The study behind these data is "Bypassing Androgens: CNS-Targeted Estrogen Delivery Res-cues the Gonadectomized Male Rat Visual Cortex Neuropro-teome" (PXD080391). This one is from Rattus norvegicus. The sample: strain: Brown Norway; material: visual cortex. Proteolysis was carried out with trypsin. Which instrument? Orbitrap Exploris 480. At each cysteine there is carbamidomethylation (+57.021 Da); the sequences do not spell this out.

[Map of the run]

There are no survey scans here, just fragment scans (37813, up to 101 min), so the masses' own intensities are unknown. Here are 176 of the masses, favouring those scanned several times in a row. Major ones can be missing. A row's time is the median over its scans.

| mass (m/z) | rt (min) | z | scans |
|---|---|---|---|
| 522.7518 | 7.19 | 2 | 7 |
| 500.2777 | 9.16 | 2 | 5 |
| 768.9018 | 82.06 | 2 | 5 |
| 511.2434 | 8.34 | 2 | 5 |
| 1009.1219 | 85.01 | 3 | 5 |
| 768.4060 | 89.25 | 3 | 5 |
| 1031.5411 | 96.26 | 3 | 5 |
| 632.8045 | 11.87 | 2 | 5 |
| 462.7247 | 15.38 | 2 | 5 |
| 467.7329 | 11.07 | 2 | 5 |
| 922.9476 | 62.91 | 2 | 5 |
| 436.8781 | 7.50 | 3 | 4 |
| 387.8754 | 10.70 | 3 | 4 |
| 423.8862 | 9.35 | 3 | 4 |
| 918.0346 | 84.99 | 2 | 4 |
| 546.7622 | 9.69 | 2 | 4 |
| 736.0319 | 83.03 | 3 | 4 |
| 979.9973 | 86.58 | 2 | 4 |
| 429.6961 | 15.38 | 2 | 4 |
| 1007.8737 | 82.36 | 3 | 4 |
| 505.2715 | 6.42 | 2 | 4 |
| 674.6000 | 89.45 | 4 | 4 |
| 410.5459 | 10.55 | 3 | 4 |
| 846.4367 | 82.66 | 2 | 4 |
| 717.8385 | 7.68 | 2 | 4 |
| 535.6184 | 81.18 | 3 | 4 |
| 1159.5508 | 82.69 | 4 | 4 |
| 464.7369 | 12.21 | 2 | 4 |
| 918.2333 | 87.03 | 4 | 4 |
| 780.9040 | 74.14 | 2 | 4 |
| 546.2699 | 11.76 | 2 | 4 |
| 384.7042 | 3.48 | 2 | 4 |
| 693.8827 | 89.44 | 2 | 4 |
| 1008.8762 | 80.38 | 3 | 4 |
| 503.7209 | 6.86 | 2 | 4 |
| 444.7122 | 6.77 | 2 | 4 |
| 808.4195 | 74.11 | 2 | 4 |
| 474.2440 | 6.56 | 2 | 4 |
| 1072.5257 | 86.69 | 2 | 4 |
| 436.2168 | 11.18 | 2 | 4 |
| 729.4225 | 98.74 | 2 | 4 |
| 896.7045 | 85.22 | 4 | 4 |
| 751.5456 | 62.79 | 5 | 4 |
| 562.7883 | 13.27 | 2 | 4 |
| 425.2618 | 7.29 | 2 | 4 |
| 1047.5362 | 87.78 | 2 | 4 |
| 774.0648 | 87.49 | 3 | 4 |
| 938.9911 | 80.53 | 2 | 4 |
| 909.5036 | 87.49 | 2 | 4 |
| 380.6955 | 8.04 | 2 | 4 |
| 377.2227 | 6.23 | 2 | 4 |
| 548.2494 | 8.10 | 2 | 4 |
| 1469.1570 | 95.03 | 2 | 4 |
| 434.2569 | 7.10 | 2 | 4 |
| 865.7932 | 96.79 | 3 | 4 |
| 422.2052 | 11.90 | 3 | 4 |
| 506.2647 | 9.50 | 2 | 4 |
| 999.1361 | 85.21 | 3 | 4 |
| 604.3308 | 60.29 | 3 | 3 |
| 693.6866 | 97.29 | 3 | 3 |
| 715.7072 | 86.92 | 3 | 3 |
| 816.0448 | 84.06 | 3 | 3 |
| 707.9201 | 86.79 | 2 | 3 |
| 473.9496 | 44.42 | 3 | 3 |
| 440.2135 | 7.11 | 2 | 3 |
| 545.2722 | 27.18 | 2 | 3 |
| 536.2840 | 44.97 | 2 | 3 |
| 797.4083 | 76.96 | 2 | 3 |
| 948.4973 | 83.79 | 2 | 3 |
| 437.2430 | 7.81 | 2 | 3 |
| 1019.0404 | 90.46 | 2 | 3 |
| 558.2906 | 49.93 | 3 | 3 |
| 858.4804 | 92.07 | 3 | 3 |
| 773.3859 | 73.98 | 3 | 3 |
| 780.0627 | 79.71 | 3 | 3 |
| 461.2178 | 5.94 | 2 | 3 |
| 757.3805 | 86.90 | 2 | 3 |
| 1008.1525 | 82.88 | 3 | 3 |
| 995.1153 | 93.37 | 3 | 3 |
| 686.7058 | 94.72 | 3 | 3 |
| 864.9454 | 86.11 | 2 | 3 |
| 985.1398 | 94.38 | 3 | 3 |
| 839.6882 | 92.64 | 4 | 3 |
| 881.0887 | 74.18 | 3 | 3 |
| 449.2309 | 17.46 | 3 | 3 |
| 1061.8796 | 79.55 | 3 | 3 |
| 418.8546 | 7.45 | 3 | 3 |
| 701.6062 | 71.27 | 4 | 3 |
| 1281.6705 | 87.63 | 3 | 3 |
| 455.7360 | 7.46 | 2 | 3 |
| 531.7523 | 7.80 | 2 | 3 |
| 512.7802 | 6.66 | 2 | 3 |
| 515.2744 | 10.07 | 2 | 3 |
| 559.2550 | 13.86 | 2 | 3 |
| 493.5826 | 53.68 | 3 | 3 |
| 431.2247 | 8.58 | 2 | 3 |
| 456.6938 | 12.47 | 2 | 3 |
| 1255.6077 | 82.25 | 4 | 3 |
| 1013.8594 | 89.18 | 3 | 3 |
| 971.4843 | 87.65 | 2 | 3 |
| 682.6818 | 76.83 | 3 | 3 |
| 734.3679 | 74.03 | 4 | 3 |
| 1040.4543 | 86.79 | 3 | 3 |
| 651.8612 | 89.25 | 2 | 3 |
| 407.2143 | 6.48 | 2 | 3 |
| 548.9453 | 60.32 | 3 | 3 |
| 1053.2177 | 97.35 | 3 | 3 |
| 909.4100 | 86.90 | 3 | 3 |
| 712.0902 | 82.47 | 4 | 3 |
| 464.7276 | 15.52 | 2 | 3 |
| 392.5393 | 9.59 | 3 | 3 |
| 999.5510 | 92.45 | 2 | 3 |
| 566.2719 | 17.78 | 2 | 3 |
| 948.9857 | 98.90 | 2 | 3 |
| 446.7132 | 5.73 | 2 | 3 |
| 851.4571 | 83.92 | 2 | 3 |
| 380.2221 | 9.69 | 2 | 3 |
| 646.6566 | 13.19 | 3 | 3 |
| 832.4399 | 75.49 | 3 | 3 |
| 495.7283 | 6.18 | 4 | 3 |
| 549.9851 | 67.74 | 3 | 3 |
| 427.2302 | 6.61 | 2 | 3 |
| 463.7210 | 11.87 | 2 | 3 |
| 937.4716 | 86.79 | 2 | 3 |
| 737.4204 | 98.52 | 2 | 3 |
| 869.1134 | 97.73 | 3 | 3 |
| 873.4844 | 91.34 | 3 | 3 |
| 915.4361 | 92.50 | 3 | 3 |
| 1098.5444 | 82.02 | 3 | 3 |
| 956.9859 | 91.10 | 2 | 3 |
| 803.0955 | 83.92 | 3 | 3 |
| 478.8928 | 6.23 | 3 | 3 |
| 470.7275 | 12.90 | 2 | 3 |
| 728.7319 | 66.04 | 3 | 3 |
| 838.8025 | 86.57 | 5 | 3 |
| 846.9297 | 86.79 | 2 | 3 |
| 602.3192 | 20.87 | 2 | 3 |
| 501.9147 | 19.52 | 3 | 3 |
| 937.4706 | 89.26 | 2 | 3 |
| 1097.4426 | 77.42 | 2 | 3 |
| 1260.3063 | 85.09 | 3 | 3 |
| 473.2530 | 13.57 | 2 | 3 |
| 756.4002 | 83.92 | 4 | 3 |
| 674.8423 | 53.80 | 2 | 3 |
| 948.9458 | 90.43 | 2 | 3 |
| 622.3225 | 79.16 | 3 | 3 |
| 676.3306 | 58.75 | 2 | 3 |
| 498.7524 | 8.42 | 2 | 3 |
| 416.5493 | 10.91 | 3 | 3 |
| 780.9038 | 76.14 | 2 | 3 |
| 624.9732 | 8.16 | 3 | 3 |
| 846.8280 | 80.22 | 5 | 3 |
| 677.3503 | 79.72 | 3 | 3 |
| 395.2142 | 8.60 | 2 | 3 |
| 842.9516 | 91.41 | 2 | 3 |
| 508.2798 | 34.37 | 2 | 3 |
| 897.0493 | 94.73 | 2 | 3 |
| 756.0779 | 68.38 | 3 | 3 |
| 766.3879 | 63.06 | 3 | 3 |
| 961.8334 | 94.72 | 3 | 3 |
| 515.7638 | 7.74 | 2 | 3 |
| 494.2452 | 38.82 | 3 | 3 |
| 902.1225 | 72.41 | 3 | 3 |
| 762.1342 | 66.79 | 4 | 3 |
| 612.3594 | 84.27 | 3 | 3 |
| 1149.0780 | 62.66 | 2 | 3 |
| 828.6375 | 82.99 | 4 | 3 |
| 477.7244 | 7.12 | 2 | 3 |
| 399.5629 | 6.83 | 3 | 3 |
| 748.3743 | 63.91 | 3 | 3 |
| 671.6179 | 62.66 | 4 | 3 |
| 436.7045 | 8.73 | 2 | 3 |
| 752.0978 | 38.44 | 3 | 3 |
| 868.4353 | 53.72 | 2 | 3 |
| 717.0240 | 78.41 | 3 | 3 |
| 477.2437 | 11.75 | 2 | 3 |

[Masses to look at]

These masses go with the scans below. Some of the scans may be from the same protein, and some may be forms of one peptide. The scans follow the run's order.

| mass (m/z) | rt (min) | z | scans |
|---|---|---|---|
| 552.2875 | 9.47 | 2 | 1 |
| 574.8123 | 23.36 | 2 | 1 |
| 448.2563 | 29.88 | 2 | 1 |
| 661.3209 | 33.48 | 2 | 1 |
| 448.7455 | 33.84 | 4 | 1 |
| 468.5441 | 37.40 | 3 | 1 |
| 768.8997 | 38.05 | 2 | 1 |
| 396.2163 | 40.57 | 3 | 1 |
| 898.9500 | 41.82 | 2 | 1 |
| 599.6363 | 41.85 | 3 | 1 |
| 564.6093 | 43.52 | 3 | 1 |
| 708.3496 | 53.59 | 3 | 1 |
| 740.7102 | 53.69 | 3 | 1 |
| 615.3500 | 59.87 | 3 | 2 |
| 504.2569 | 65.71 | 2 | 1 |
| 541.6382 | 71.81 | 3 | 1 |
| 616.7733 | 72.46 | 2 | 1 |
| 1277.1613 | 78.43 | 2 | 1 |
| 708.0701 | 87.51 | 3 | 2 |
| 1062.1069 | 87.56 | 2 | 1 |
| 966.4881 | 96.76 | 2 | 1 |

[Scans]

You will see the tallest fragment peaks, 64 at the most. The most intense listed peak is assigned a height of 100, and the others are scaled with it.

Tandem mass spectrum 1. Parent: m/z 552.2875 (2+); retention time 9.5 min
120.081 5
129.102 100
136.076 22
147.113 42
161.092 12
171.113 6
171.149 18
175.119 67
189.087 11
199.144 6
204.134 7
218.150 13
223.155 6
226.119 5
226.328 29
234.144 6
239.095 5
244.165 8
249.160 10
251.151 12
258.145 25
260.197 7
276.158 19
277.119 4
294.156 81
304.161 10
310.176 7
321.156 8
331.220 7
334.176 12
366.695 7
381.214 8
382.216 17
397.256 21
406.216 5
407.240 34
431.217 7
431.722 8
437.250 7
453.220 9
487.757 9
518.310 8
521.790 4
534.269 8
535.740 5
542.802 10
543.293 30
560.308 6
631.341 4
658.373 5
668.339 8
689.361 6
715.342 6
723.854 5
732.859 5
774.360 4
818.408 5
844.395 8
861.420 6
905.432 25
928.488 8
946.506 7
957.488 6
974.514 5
What each peak is:
175.119: y1 +R
689.361: y5
818.408: y6 +E
905.432: y7 +S
453.220: y7^2
199.144: b2 +VV
171.149: a2
Sequence: VVSEEEKQR
Confidence: secure, 99%

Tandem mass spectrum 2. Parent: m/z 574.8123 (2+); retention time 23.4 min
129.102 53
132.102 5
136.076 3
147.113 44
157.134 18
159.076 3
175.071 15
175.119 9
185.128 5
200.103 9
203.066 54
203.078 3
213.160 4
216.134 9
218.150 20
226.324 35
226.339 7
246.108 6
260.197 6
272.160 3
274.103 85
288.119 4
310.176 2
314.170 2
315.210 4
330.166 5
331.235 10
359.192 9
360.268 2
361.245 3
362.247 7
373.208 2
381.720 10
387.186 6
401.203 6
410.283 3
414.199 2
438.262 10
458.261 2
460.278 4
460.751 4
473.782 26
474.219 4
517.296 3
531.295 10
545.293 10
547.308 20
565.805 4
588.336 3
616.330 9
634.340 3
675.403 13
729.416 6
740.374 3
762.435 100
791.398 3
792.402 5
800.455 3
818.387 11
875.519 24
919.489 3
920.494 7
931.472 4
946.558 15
What each peak is:
147.113: y1 +K
218.150: y2 +A
331.235: y3 +L
460.278: y4 +E
547.308: y5 +S
675.403: y6 +K
762.435: y7 +S
381.720: y7^2
875.519: y8 +I
438.262: y8^2
946.558: y9 +A
473.782: y9^2
531.295: y10^2 +D
203.066: b2 +SD
274.103: b3 +A
387.186: b4 +I
474.219: b5 +S
818.387: b8 +KSE
931.472: b9 +L
129.102: y1-18
373.208: y7-17^2
175.071: a2
246.108: a3
359.192: a4
565.805: p-18^2
157.134: int AI-28
185.128: int AI
216.134: int SK
272.160: int AIS
314.170: int ELA
330.166: int SEL
401.203: int SELA
458.261: int KSEL
Sequence: SDAISKSELAK
Confidence: secure, 99%

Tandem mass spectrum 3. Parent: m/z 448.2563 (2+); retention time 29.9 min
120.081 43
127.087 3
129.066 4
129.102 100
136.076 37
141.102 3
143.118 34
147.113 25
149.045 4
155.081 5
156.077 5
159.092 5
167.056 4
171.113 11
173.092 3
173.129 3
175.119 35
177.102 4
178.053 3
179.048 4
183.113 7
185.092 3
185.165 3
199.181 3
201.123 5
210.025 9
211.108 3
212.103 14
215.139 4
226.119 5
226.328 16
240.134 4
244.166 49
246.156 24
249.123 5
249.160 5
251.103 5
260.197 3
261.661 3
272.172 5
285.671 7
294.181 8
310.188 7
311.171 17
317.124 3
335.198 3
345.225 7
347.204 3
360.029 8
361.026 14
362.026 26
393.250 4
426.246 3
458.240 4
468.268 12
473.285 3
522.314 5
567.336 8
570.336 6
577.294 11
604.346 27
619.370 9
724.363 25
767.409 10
What each peak is:
147.113: y1 +K
294.181: y2 +F
393.250: y3 +V
604.346: y5 +PN
767.409: y6 +Y
129.102: y1-18
311.171: int PNV
458.240: int PNVF
120.081: imm F
136.076: imm Y
Sequence: KYPNVFK
Confidence: secure, 99%

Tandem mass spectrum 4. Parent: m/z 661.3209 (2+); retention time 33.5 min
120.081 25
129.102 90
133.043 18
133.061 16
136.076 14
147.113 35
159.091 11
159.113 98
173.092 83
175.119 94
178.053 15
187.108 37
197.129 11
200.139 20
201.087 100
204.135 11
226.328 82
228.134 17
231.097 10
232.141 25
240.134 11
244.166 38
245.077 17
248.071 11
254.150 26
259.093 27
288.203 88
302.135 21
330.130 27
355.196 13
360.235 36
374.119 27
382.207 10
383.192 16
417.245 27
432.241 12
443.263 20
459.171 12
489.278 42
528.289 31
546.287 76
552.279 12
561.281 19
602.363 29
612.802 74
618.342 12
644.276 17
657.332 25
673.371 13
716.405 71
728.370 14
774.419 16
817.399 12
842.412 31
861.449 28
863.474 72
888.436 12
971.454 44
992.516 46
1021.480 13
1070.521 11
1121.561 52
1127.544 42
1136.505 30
What each peak is:
175.119: y1 +R
232.141: y2 +G
360.235: y3 +K
489.278: y4 +E
602.363: y5 +I
716.405: y6 +N
863.474: y7 +F
432.241: y7^2
992.516: y8 +E
1121.561: y9 +E
561.281: y9^2
201.087: b2 +AE
330.130: b3 +E
459.171: b4 +E
552.279: y9-18^2
173.092: a2
302.135: a3
120.081: imm F
Sequence: AEEEFNIEKGR
Confidence: secure, 99%

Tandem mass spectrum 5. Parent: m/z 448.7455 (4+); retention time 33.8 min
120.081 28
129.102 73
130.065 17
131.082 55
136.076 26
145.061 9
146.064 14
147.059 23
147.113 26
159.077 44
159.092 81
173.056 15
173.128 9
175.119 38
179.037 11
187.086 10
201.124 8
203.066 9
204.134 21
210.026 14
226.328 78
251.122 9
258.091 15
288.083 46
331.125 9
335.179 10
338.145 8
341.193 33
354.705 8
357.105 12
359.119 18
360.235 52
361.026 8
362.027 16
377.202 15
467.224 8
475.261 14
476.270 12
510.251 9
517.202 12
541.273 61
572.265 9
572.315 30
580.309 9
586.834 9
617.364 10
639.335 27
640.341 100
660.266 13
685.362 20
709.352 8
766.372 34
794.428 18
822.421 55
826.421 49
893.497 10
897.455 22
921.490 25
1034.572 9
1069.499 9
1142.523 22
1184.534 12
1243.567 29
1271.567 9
What each peak is:
175.119: y1 +R
360.235: y3 +GK
475.261: y4 +D
159.092: y4^3
572.315: y5 +P
685.362: b6
822.421: b7 +H
921.490: b8 +V
1034.572: b9 +I
120.081: b2-17^2
794.428: a7
893.497: a8
Sequence: VRSQVDHVIWPDGKR
Confidence: secure, 99%

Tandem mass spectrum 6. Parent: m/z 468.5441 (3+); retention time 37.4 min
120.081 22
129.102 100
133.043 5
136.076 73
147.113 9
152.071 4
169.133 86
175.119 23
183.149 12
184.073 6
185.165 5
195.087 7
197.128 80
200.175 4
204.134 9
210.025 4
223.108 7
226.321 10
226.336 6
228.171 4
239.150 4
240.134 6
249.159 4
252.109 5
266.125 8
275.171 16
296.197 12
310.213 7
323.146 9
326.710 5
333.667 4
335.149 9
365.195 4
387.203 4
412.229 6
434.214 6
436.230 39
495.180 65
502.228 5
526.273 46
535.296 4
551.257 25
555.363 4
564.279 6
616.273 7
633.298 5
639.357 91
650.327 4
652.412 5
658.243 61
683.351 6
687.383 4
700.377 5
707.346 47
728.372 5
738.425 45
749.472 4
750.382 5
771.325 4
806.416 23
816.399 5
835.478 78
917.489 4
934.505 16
What each peak is:
175.119: y1 +R
335.149: y2 +C
495.180: y3 +C
658.243: y4 +Y
771.325: y5 +L
633.298: b5
239.150: b2-18
240.134: b2-17
120.081: b2-18^2
387.203: b3-17
502.228: b4-17
616.273: b5-17
728.372: b6-18
133.043: imm C(cam)
136.076: imm Y
Sequence: QKFDNLYCCR
Confidence: secure, 99%

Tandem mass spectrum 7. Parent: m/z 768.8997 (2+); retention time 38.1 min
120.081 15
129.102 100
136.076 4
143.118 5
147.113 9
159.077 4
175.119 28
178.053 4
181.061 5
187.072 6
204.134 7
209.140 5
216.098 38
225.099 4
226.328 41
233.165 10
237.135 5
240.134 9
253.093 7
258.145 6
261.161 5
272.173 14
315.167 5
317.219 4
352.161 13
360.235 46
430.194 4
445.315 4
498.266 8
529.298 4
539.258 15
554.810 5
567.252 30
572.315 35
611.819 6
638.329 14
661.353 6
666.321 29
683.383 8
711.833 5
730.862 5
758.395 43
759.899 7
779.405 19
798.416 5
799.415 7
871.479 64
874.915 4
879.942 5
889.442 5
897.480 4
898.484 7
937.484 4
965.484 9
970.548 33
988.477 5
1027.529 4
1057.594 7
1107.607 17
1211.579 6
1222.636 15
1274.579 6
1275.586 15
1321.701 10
Relative to scan 5, the neutral mass is about 255.17 Da lighter. The peaks in common include scan 5's y1, y3 and y5. Moved by the same mass: that scan's b6 to 430.194 (b4 here), b7 to 567.252 (b5 here), b8 to 666.321 (b6 here), b9 to 779.405 (b7 here).
What each peak is:
175.119: y1 +R
360.235: y3 +GK
572.315: y5 +PD
758.395: y6 +W
871.479: y7 +I
970.548: y8 +V
1107.607: y9 +H
1222.636: y10 +D
611.819: y10^2
1321.701: y11 +V
661.353: y11^2
216.098: b2 +SQ
315.167: b3 +V
430.194: b4 +D
567.252: b5 +H
666.321: b6 +V
779.405: b7 +I
965.484: b8 +W
539.258: a5
638.329: a6
937.484: a8
759.899: p-18^2
209.140: int HV-28
225.099: int DH-28
237.135: int HV
253.093: int DH
352.161: int VDH
Sequence: SQVDHVIWPDGKR
Confidence: secure, 99%

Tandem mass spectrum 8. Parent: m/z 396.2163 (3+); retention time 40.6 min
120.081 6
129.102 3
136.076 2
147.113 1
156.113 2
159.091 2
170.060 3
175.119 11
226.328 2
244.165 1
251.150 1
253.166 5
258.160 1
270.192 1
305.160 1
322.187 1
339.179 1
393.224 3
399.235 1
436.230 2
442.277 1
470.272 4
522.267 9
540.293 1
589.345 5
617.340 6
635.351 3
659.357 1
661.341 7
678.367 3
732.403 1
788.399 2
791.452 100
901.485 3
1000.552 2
What each peak is:
175.119: y1 +R
659.357: y6
788.399: y7 +E
901.485: y8 +I
1000.552: y9 +V
399.235: b3 +WVI
258.160: a2
159.091: imm W
Sequence: WVIEAAEGRR
Confidence: probable, 90%

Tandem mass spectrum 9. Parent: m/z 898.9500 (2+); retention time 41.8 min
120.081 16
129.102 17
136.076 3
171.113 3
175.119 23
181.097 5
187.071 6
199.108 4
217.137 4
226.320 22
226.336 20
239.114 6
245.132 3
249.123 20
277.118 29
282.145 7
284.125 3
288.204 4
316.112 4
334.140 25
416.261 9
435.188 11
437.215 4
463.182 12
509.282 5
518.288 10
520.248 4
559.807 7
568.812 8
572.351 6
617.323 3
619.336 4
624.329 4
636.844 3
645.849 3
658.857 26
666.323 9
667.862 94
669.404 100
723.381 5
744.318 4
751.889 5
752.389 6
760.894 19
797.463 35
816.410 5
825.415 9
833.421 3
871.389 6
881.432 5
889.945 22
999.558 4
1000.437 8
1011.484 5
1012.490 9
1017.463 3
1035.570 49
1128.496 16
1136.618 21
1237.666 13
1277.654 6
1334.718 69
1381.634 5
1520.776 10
What each peak is:
175.119: y1 +R
288.204: y2 +L
416.261: y3 +Q
572.351: y5 +GV
669.404: y6 +P
797.463: y7 +Q
1035.570: y9 +HT
518.288: y9^2
1136.618: y10 +T
568.812: y10^2
1237.666: y11 +T
619.336: y11^2
1334.718: y12 +P
667.862: y12^2
1520.776: y14 +GE
760.894: y14^2
825.415: y15^2 +E
277.118: b2 +FE
334.140: b3 +G
463.182: b4 +E
1000.437: b9
1128.496: b10 +Q
1381.634: b13 +PGV
509.282: y9-18^2
559.807: y10-18^2
658.857: y12-18^2
723.381: y13-18^2
751.889: y14-18^2
816.410: y15-18^2
744.318: b7-18
249.123: a2
435.188: a4
889.945: p-18^2
171.113: int PT-28
181.097: int PT-18
187.071: int EG
199.108: int PT
239.114: int TH
284.125: int GEP
316.112: int EGE
437.215: int PTTH
666.323: int PTTHTQ
120.081: imm F
752.389: y14-18^2 13C
Sequence: FEGEPTTHTQPGVQLR
Confidence: secure, 99%

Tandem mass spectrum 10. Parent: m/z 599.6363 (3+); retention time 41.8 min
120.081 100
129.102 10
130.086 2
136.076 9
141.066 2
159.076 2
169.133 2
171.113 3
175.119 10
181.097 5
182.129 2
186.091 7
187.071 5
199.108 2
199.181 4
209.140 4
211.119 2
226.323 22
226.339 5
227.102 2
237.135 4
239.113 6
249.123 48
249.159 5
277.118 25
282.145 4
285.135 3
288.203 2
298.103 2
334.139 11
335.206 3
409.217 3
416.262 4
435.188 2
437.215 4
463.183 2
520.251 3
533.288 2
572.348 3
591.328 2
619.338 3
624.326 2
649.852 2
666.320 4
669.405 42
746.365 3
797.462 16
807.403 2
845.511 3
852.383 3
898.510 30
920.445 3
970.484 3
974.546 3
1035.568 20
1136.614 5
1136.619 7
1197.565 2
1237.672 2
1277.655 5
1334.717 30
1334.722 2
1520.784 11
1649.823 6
Same neutral mass as scan 9, at another charge and at about the same time. The peaks in common include scan 9's y6, y7, y9, y10, y11, y11^2, y12 and y14.
What each peak is:
175.119: y1 +R
288.203: y2 +L
416.262: y3 +Q
572.348: y5 +GV
669.405: y6 +P
335.206: y6^2
797.462: y7 +Q
898.510: y8 +T
1035.568: y9 +H
1136.619: y10 +T
1237.672: y11 +T
619.338: y11^2
1334.717: y12 +P
1520.784: y14 +GE
1649.823: y15 +E
277.118: b2 +FE
334.139: b3 +G
463.183: b4 +E
249.123: a2
435.188: a4
159.076: int EG-28
171.113: int PT-28
181.097: int PT-18
187.071: int EG
199.108: int PT
211.119: int TH-28
227.102: int EP
239.113: int TH
437.215: int PTTH
666.320: int PTTHTQ
120.081: imm F
Sequence: FEGEPTTHTQPGVQLR
Confidence: secure, 99%

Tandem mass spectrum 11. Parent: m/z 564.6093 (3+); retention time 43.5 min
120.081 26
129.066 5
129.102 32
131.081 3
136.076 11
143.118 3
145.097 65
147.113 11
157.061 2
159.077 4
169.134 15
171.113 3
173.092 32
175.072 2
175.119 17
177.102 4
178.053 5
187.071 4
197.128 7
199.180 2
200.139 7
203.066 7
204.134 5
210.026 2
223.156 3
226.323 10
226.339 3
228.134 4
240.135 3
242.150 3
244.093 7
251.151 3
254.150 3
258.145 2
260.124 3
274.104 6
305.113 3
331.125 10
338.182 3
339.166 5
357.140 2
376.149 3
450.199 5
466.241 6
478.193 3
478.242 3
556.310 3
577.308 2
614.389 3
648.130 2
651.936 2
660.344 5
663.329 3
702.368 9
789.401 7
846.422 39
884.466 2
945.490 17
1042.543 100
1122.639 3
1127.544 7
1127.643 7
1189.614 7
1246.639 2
What each peak is:
175.119: y1 +R
338.182: y2 +Y
466.241: y3 +Q
702.368: y5 +HV
789.401: y6 +S
846.422: y7 +G
945.490: y8 +V
1042.543: y9 +P
1189.614: y10 +F
1246.639: y11 +G
173.092: b2 +TA
260.124: b3 +S
357.140: b4-18
145.097: a2
129.066: int AG
131.081: int AS-28
159.077: int AS
169.134: int PV-28
175.072: int SD-28
187.071: int DA
197.128: int PV
200.139: int VQ-28
203.066: int SD
228.134: int VQ
244.093: int DAG
254.150: int PVG
274.104: int ASD
331.125: int SDAG
478.242: int PVGSH
577.308: int PVGSHV
120.081: imm F
136.076: imm Y
Sequence: TASDAGFPVGSHVQYR
Confidence: secure, 99%

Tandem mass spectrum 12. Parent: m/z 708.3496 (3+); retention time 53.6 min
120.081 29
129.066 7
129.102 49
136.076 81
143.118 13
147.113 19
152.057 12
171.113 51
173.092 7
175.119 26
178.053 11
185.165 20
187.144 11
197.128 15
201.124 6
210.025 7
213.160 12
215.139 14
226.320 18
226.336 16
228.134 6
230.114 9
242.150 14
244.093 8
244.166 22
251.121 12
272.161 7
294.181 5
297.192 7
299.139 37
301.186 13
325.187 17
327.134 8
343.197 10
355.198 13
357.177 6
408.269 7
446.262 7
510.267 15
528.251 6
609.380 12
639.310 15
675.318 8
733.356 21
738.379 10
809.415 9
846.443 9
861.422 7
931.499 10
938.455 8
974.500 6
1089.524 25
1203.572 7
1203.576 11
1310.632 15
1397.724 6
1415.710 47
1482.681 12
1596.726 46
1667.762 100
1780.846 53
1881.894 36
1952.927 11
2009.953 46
What each peak is:
175.119: y1 +R
510.267: y4 +AYT
639.310: y5 +E
738.379: y6 +V
809.415: y7 +A
938.455: y8 +E
1310.632: y11 +RSE
1482.681: y13 +GD
1596.726: y14 +N
1667.762: y15 +A
1780.846: y16 +L
1881.894: y17 +T
1952.927: y18 +A
2009.953: y19 +G
171.113: b2 +LG
242.150: b3 +A
343.197: b4 +T
325.187: b4-18
143.118: a2
129.066: int GA
173.092: int AT
187.144: int TL-28
197.128: int TL-18
215.139: int TL
230.114: int GAT
136.076: imm Y
Sequence: LGATLANGDRSEEAVEAYTR
Confidence: secure, 99%
Probable co-eluting peptide: IVLDNSVFSEHR, 2+, precursor 708.37. Ions: b2 213.160, y4 528.251, y5 675.318, y7 861.422, y10 1203.576

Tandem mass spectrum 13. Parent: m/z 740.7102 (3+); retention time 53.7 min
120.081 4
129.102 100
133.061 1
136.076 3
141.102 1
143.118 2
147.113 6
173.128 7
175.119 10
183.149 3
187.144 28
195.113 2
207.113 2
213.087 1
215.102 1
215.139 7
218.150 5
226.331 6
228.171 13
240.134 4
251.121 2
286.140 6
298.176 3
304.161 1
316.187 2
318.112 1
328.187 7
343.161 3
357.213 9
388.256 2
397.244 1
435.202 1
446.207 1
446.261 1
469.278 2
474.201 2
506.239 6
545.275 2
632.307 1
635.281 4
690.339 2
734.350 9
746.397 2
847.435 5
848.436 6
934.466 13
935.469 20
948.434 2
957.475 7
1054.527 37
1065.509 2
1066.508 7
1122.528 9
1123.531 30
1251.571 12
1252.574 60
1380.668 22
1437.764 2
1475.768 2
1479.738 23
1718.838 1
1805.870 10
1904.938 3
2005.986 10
What each peak is:
147.113: y1 +K
218.150: y2 +A
388.256: y4 +GL
1718.838: y16
1805.870: y17 +S
1904.938: y18 +V
2005.986: y19 +T
215.139: b2 +TI
316.187: b3 +T
129.102: y1-18
298.176: b3-18
397.244: b4-18
187.144: a2
Sequence: TITVSQDEGVRPSTTMEGLAK
Confidence: probable, 90%
Probable co-eluting peptide: VKEGMSIVEAMER, 2+, precursor 739.87. Ions: y1 175.119, b2 228.171, y2 304.161, b3 357.213, y3 435.202, y4 506.239, b5 545.275, b6 632.307, y5 635.281, y6 734.350, y7 847.435, y8 934.466, y9 1065.509, y10 1122.528, y11 1251.571

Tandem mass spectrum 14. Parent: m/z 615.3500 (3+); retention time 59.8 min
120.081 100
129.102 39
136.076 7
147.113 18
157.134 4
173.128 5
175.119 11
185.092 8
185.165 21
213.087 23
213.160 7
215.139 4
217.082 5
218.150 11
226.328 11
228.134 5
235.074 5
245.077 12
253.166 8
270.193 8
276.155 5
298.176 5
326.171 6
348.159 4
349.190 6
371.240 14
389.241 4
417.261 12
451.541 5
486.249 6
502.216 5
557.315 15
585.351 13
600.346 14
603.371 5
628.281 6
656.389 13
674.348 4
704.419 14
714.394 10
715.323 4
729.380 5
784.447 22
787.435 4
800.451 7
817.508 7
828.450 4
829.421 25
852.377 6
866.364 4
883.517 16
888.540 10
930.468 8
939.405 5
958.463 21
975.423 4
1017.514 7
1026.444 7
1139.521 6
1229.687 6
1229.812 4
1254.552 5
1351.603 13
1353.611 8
What each peak is:
147.113: y1 +K
276.155: y2 +E
389.241: y3 +I
603.371: y5 +TL
704.419: y6 +T
817.508: y7 +I
888.540: y8 +A
729.380: b6
828.450: b7 +V
129.102: y1-18
800.451: a7
Sequence: VKKEDEVQAITTLIEK
Confidence: probable, 90%
Probable co-eluting peptide: LSM(+15.99)VQVWPVR, 2+, precursor 615.84. Ions: y1 175.119, b3 348.159, y3 371.240, y5 656.389, y6 784.447, y7 883.517

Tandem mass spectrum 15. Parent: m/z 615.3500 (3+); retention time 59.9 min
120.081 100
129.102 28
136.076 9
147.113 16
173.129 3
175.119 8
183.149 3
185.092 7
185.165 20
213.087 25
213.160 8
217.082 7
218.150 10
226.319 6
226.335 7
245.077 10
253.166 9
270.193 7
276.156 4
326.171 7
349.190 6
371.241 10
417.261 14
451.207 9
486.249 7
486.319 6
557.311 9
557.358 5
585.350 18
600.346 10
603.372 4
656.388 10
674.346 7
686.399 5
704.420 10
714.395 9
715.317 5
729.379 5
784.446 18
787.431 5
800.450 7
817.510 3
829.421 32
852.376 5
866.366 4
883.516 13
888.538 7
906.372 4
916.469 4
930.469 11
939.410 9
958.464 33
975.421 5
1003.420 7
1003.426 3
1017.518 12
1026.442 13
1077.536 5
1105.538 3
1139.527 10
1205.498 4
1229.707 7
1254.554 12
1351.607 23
The same precursor as scan 14 and at about the same time. Shared peaks include scan 14's b6, y1, y2, y5, y6, y7 and y8.
What each peak is:
147.113: y1 +K
276.156: y2 +E
603.372: y5 +TLI
704.420: y6 +T
817.510: y7 +I
888.538: y8 +A
729.379: b6
129.102: y1-18
Sequence: VKKEDEVQAITTLIEK
Confidence: probable, 90%
Probable co-eluting peptide: LSM(+15.99)VQVWPVR, 2+, precursor 615.84. Ions: y1 175.119, y3 371.241, y5 656.388, y6 784.446, y7 883.516

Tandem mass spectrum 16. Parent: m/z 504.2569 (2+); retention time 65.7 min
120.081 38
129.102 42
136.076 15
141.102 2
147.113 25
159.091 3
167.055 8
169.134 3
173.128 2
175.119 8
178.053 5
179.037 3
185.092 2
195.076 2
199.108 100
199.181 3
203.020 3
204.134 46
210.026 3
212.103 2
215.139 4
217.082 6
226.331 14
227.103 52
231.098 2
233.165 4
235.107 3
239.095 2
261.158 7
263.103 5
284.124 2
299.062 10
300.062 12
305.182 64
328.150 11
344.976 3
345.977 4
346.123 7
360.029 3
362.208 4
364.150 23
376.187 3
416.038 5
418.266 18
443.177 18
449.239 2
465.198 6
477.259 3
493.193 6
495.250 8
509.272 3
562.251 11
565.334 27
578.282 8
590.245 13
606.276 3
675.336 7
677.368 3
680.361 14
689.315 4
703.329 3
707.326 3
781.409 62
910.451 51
What each peak is:
147.113: y1 +K
305.182: y3 +GT
418.266: y4 +L
231.098: b2 +ET
590.245: b5 +LMD
703.329: b6 +L
129.102: y1-18
562.251: a5
675.336: a6
495.250: p-18^2
Sequence: ETLMDLGTK
Confidence: probable, 85%

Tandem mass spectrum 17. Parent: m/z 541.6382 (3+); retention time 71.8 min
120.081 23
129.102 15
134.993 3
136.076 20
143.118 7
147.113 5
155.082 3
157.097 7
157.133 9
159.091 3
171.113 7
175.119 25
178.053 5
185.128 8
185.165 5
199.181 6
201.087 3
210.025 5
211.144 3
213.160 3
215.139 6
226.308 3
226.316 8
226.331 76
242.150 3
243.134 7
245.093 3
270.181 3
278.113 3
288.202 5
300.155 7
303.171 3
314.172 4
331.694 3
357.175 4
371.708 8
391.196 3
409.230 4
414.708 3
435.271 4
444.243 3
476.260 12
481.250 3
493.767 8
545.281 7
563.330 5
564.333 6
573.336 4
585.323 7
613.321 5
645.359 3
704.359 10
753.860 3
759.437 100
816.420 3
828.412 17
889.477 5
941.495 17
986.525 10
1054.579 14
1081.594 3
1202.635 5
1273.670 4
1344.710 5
What each peak is:
175.119: y1 +R
476.260: y4 +PGF
613.321: y5 +H
828.412: y7 +SQ
414.708: y7^2
941.495: y8 +L
1054.579: y9 +L
157.097: b2 +VG
270.181: b3 +L
129.102: a2
300.155: int GLE
314.172: int LEA
120.081: imm F
Sequence: VGLEAVLLSQHPGFR
Confidence: secure, 99%

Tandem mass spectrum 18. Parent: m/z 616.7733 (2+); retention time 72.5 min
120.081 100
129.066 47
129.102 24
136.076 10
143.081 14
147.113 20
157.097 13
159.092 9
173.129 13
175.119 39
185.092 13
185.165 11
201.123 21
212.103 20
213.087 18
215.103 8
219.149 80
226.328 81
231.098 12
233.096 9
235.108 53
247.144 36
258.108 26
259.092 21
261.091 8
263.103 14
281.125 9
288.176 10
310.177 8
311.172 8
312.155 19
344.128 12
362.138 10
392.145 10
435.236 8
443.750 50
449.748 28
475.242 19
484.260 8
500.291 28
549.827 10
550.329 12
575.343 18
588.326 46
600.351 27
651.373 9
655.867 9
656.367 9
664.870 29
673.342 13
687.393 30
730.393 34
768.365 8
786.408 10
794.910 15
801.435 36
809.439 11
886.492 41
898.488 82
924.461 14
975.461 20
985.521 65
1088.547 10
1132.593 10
What each peak is:
147.113: y1 +K
310.177: y2 +Y
263.103: b2 +DF
129.102: y1-18
235.108: a2
120.081: imm F
136.076: imm Y
159.092: imm W
Sequence: DFNMTGWAYK
Confidence: probable, 90%
Probable co-eluting peptide: VFSPNVLNWR, 2+, precursor 616.33. Ions: y1 175.119, b2 247.144, y3 475.242, y4 588.326, y5 687.393, y6 801.435, y7 898.488, y8 985.521, y9 1132.593

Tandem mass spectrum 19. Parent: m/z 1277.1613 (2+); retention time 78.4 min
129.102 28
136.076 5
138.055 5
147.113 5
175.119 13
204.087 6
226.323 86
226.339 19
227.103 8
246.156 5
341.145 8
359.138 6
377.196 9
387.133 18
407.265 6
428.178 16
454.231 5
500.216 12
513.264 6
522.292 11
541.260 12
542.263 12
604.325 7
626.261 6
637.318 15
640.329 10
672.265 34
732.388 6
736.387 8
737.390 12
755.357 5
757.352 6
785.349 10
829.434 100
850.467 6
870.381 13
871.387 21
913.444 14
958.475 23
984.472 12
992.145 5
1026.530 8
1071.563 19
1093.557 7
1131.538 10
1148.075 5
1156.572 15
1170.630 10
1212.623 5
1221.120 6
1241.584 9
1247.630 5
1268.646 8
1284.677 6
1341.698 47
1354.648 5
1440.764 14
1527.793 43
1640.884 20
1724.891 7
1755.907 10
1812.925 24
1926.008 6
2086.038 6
What each peak is:
175.119: y1 +R
246.156: y2 +A
377.196: y3 +M
604.325: y6 +GAV
732.388: y8 +GA
829.434: y9 +P
958.475: y10 +E
1071.563: y11 +L
1170.630: y12 +V
1284.677: y13 +N
1341.698: y14 +G
1440.764: y15 +V
1527.793: y16 +S
1640.884: y17 +I
1755.907: y18 +D
1812.925: y19 +G
1926.008: y20 +L
2086.038: y21 +C
1156.572: y23^2 +PE
913.444: b8
1026.530: b9 +I
1212.623: b11 +SV
1724.891: b16
1268.646: p-17^2
227.103: int PE
387.133: int PEC
500.216: int PECL
672.265: int PECLGD
Sequence: LKPECLGDISVGNVLEPGAGAVMAR
Confidence: secure, 99%

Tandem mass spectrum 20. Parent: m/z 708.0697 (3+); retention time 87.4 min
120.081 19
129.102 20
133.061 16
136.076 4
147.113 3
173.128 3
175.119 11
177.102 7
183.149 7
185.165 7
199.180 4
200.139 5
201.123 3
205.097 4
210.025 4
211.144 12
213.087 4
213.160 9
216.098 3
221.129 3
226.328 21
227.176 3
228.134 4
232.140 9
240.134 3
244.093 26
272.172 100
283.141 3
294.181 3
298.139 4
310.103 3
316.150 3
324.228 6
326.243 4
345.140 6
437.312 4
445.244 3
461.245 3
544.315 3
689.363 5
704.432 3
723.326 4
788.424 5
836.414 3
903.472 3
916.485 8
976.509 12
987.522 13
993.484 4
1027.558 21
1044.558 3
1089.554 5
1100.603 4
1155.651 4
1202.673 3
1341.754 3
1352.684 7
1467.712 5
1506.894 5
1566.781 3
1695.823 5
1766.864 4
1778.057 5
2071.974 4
What each peak is:
175.119: y1 +R
272.172: y2 +P
1027.558: y9
1155.651: y10 +K
1341.754: y12 +SV
1778.057: y16
244.093: b2 +DQ
345.140: b3 +T
216.098: a2
324.228: int PLI
437.312: int PLIL
445.244: int PSFL
544.315: int PSFLV
120.081: imm F
Sequence: DQTPLILSVKPSFLVPDPR
Confidence: probable, 90%

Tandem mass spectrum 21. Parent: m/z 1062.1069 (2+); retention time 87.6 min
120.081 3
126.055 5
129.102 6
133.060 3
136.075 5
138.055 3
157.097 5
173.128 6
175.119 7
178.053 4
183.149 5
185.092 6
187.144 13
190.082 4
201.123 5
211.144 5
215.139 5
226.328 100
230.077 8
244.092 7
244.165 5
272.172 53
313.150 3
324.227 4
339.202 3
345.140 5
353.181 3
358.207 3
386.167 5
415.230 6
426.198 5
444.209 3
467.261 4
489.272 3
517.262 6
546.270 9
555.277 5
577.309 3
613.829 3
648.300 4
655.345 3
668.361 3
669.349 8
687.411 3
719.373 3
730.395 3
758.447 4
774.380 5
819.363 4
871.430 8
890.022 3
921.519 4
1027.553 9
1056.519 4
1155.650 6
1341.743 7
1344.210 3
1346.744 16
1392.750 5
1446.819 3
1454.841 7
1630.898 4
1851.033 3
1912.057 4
What each peak is:
175.119: y1 +R
272.172: y2 +P
1027.553: y9
1155.650: y10 +K
1341.743: y12 +SV
1454.841: y13 +L
244.092: b2 +DQ
345.140: b3 +T
555.277: b5 +PL
668.361: b6 +I
1851.033: b17
324.227: int PLI
120.081: imm F
Sequence: DQTPLILSVKPSFLVPDPR via the M+1 peak
Confidence: probable, 90%

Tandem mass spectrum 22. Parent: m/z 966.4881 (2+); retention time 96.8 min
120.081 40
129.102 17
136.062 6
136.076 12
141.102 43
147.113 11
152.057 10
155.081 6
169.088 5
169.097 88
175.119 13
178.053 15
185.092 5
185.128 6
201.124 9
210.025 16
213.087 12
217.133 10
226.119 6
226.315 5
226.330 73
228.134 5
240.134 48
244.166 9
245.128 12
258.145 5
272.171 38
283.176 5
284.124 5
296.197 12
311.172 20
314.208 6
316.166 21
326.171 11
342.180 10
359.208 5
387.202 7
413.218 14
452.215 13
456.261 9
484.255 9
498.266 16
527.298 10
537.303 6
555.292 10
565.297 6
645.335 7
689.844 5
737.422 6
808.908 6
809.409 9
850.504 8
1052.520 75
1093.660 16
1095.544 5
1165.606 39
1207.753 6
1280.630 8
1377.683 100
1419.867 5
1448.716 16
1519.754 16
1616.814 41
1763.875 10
What each peak is:
175.119: y1 +R
272.171: y2 +P
498.266: y4 +PE
645.335: y5 +F
1052.520: y8 +PYF
1165.606: y9 +I
1280.630: y10 +D
1377.683: y11 +P
1448.716: y12 +A
1519.754: y13 +A
1616.814: y14 +P
808.908: y14^2
1763.875: y15 +F
169.097: b2 +AP
316.166: b3 +F
413.218: b4 +P
484.255: b5 +A
555.292: b6 +A
141.102: a2
456.261: a5
527.298: a6
185.092: int PD-28
213.087: int PD
217.133: int PF-28
240.134: int PAA
245.128: int PF
284.124: int APD
326.171: int PDI
342.180: int PFP
387.202: int FPAA
452.215: int PAAPD
565.297: int PAAPDI
120.081: imm F
136.076: imm Y
809.409: y14^2 13C
Sequence: APFPAAPDIPYFFPEPR
Confidence: secure, 99%

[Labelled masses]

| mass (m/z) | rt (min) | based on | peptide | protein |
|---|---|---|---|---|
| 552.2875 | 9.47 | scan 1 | VVSEEEKQR | Ccdc43 |
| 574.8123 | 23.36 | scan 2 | SDAISKSELAK | Septin6 |
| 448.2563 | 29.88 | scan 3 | KYPNVFK | Ahcyl1 |
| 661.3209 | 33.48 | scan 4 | AEEEFNIEKGR | Atp6v1e1 |
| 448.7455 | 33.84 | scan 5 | VRSQVDHVIWPDGKR | Ahcyl1 |
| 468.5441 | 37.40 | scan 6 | QKFDNLYCCR | Ahcyl1 |
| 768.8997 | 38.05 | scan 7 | SQVDHVIWPDGKR | Ahcyl1 |
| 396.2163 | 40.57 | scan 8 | WVIEAAEGRR | Sez6l2 |
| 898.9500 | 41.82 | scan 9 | FEGEPTTHTQPGVQLR | Septin6 |
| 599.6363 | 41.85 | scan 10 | FEGEPTTHTQPGVQLR | Septin6 |
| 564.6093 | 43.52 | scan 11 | TASDAGFPVGSHVQYR | Sez6l2 |
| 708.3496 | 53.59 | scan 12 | LGATLANGDRSEEAVEAYTR | Pex5l |
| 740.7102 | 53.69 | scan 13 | TITVSQDEGVRPSTTMEGLAK | Acaa1a (or a close relative) |
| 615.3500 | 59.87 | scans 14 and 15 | VKKEDEVQAITTLIEK | Ccdc43 |
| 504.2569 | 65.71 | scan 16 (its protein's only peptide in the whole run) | ETLMDLGTK | Cps1 (rests on one peptide) |
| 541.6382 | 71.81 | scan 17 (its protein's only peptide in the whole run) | VGLEAVLLSQHPGFR | Gdpgp1 (rests on one peptide) |
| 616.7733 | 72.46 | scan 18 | DFNMTGWAYK | Ppm1h |
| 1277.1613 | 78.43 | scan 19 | LKPECLGDISVGNVLEPGAGAVMAR | Acaa1a |
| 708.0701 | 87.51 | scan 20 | DQTPLILSVKPSFLVPDPR | KIAA1549 homolog (D3Z9D0) |
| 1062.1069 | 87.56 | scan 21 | DQTPLILSVKPSFLVPDPR via the M+1 peak | KIAA1549 homolog (D3Z9D0) |
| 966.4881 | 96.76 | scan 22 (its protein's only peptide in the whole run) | APFPAAPDIPYFFPEPR | Adgrg1 (rests on one peptide) |

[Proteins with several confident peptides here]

- Scans 1, 14 and 15: 2 peptides of Coiled-coil domain-containing protein 43 (Ccdc43, Q5BK07). These scans cover residues 92-107 and 117-125 of its 222 residues.
- Scans 2, 9 and 10: 2 peptides of Septin (Septin6, A0A8I6AA08). These scans cover residues 67-82 and 186-196 of its 448 residues.
- Scans 3, 5, 6 and 7: 4 peptides of S-adenosylhomocysteine hydrolase-like protein 1 (Ahcyl1, B5DFN2). These scans cover residues 193-199, 238-247 and 372-386 of its 483 residues.
- Scans 8 and 11: 2 peptides of Seizure 6-like protein 2 (Sez6l2, A6I9J3). These scans cover residues 378-387 and 717-732 of its 923 residues.
- Scans 13 and 19: 2 peptides of 3-ketoacyl-CoA thiolase A, peroxisomal (Acaa1a, P21775). These scans cover residues 88-112 and 249-269 of its 434 residues. 1 of the peptides could also come from a close relative.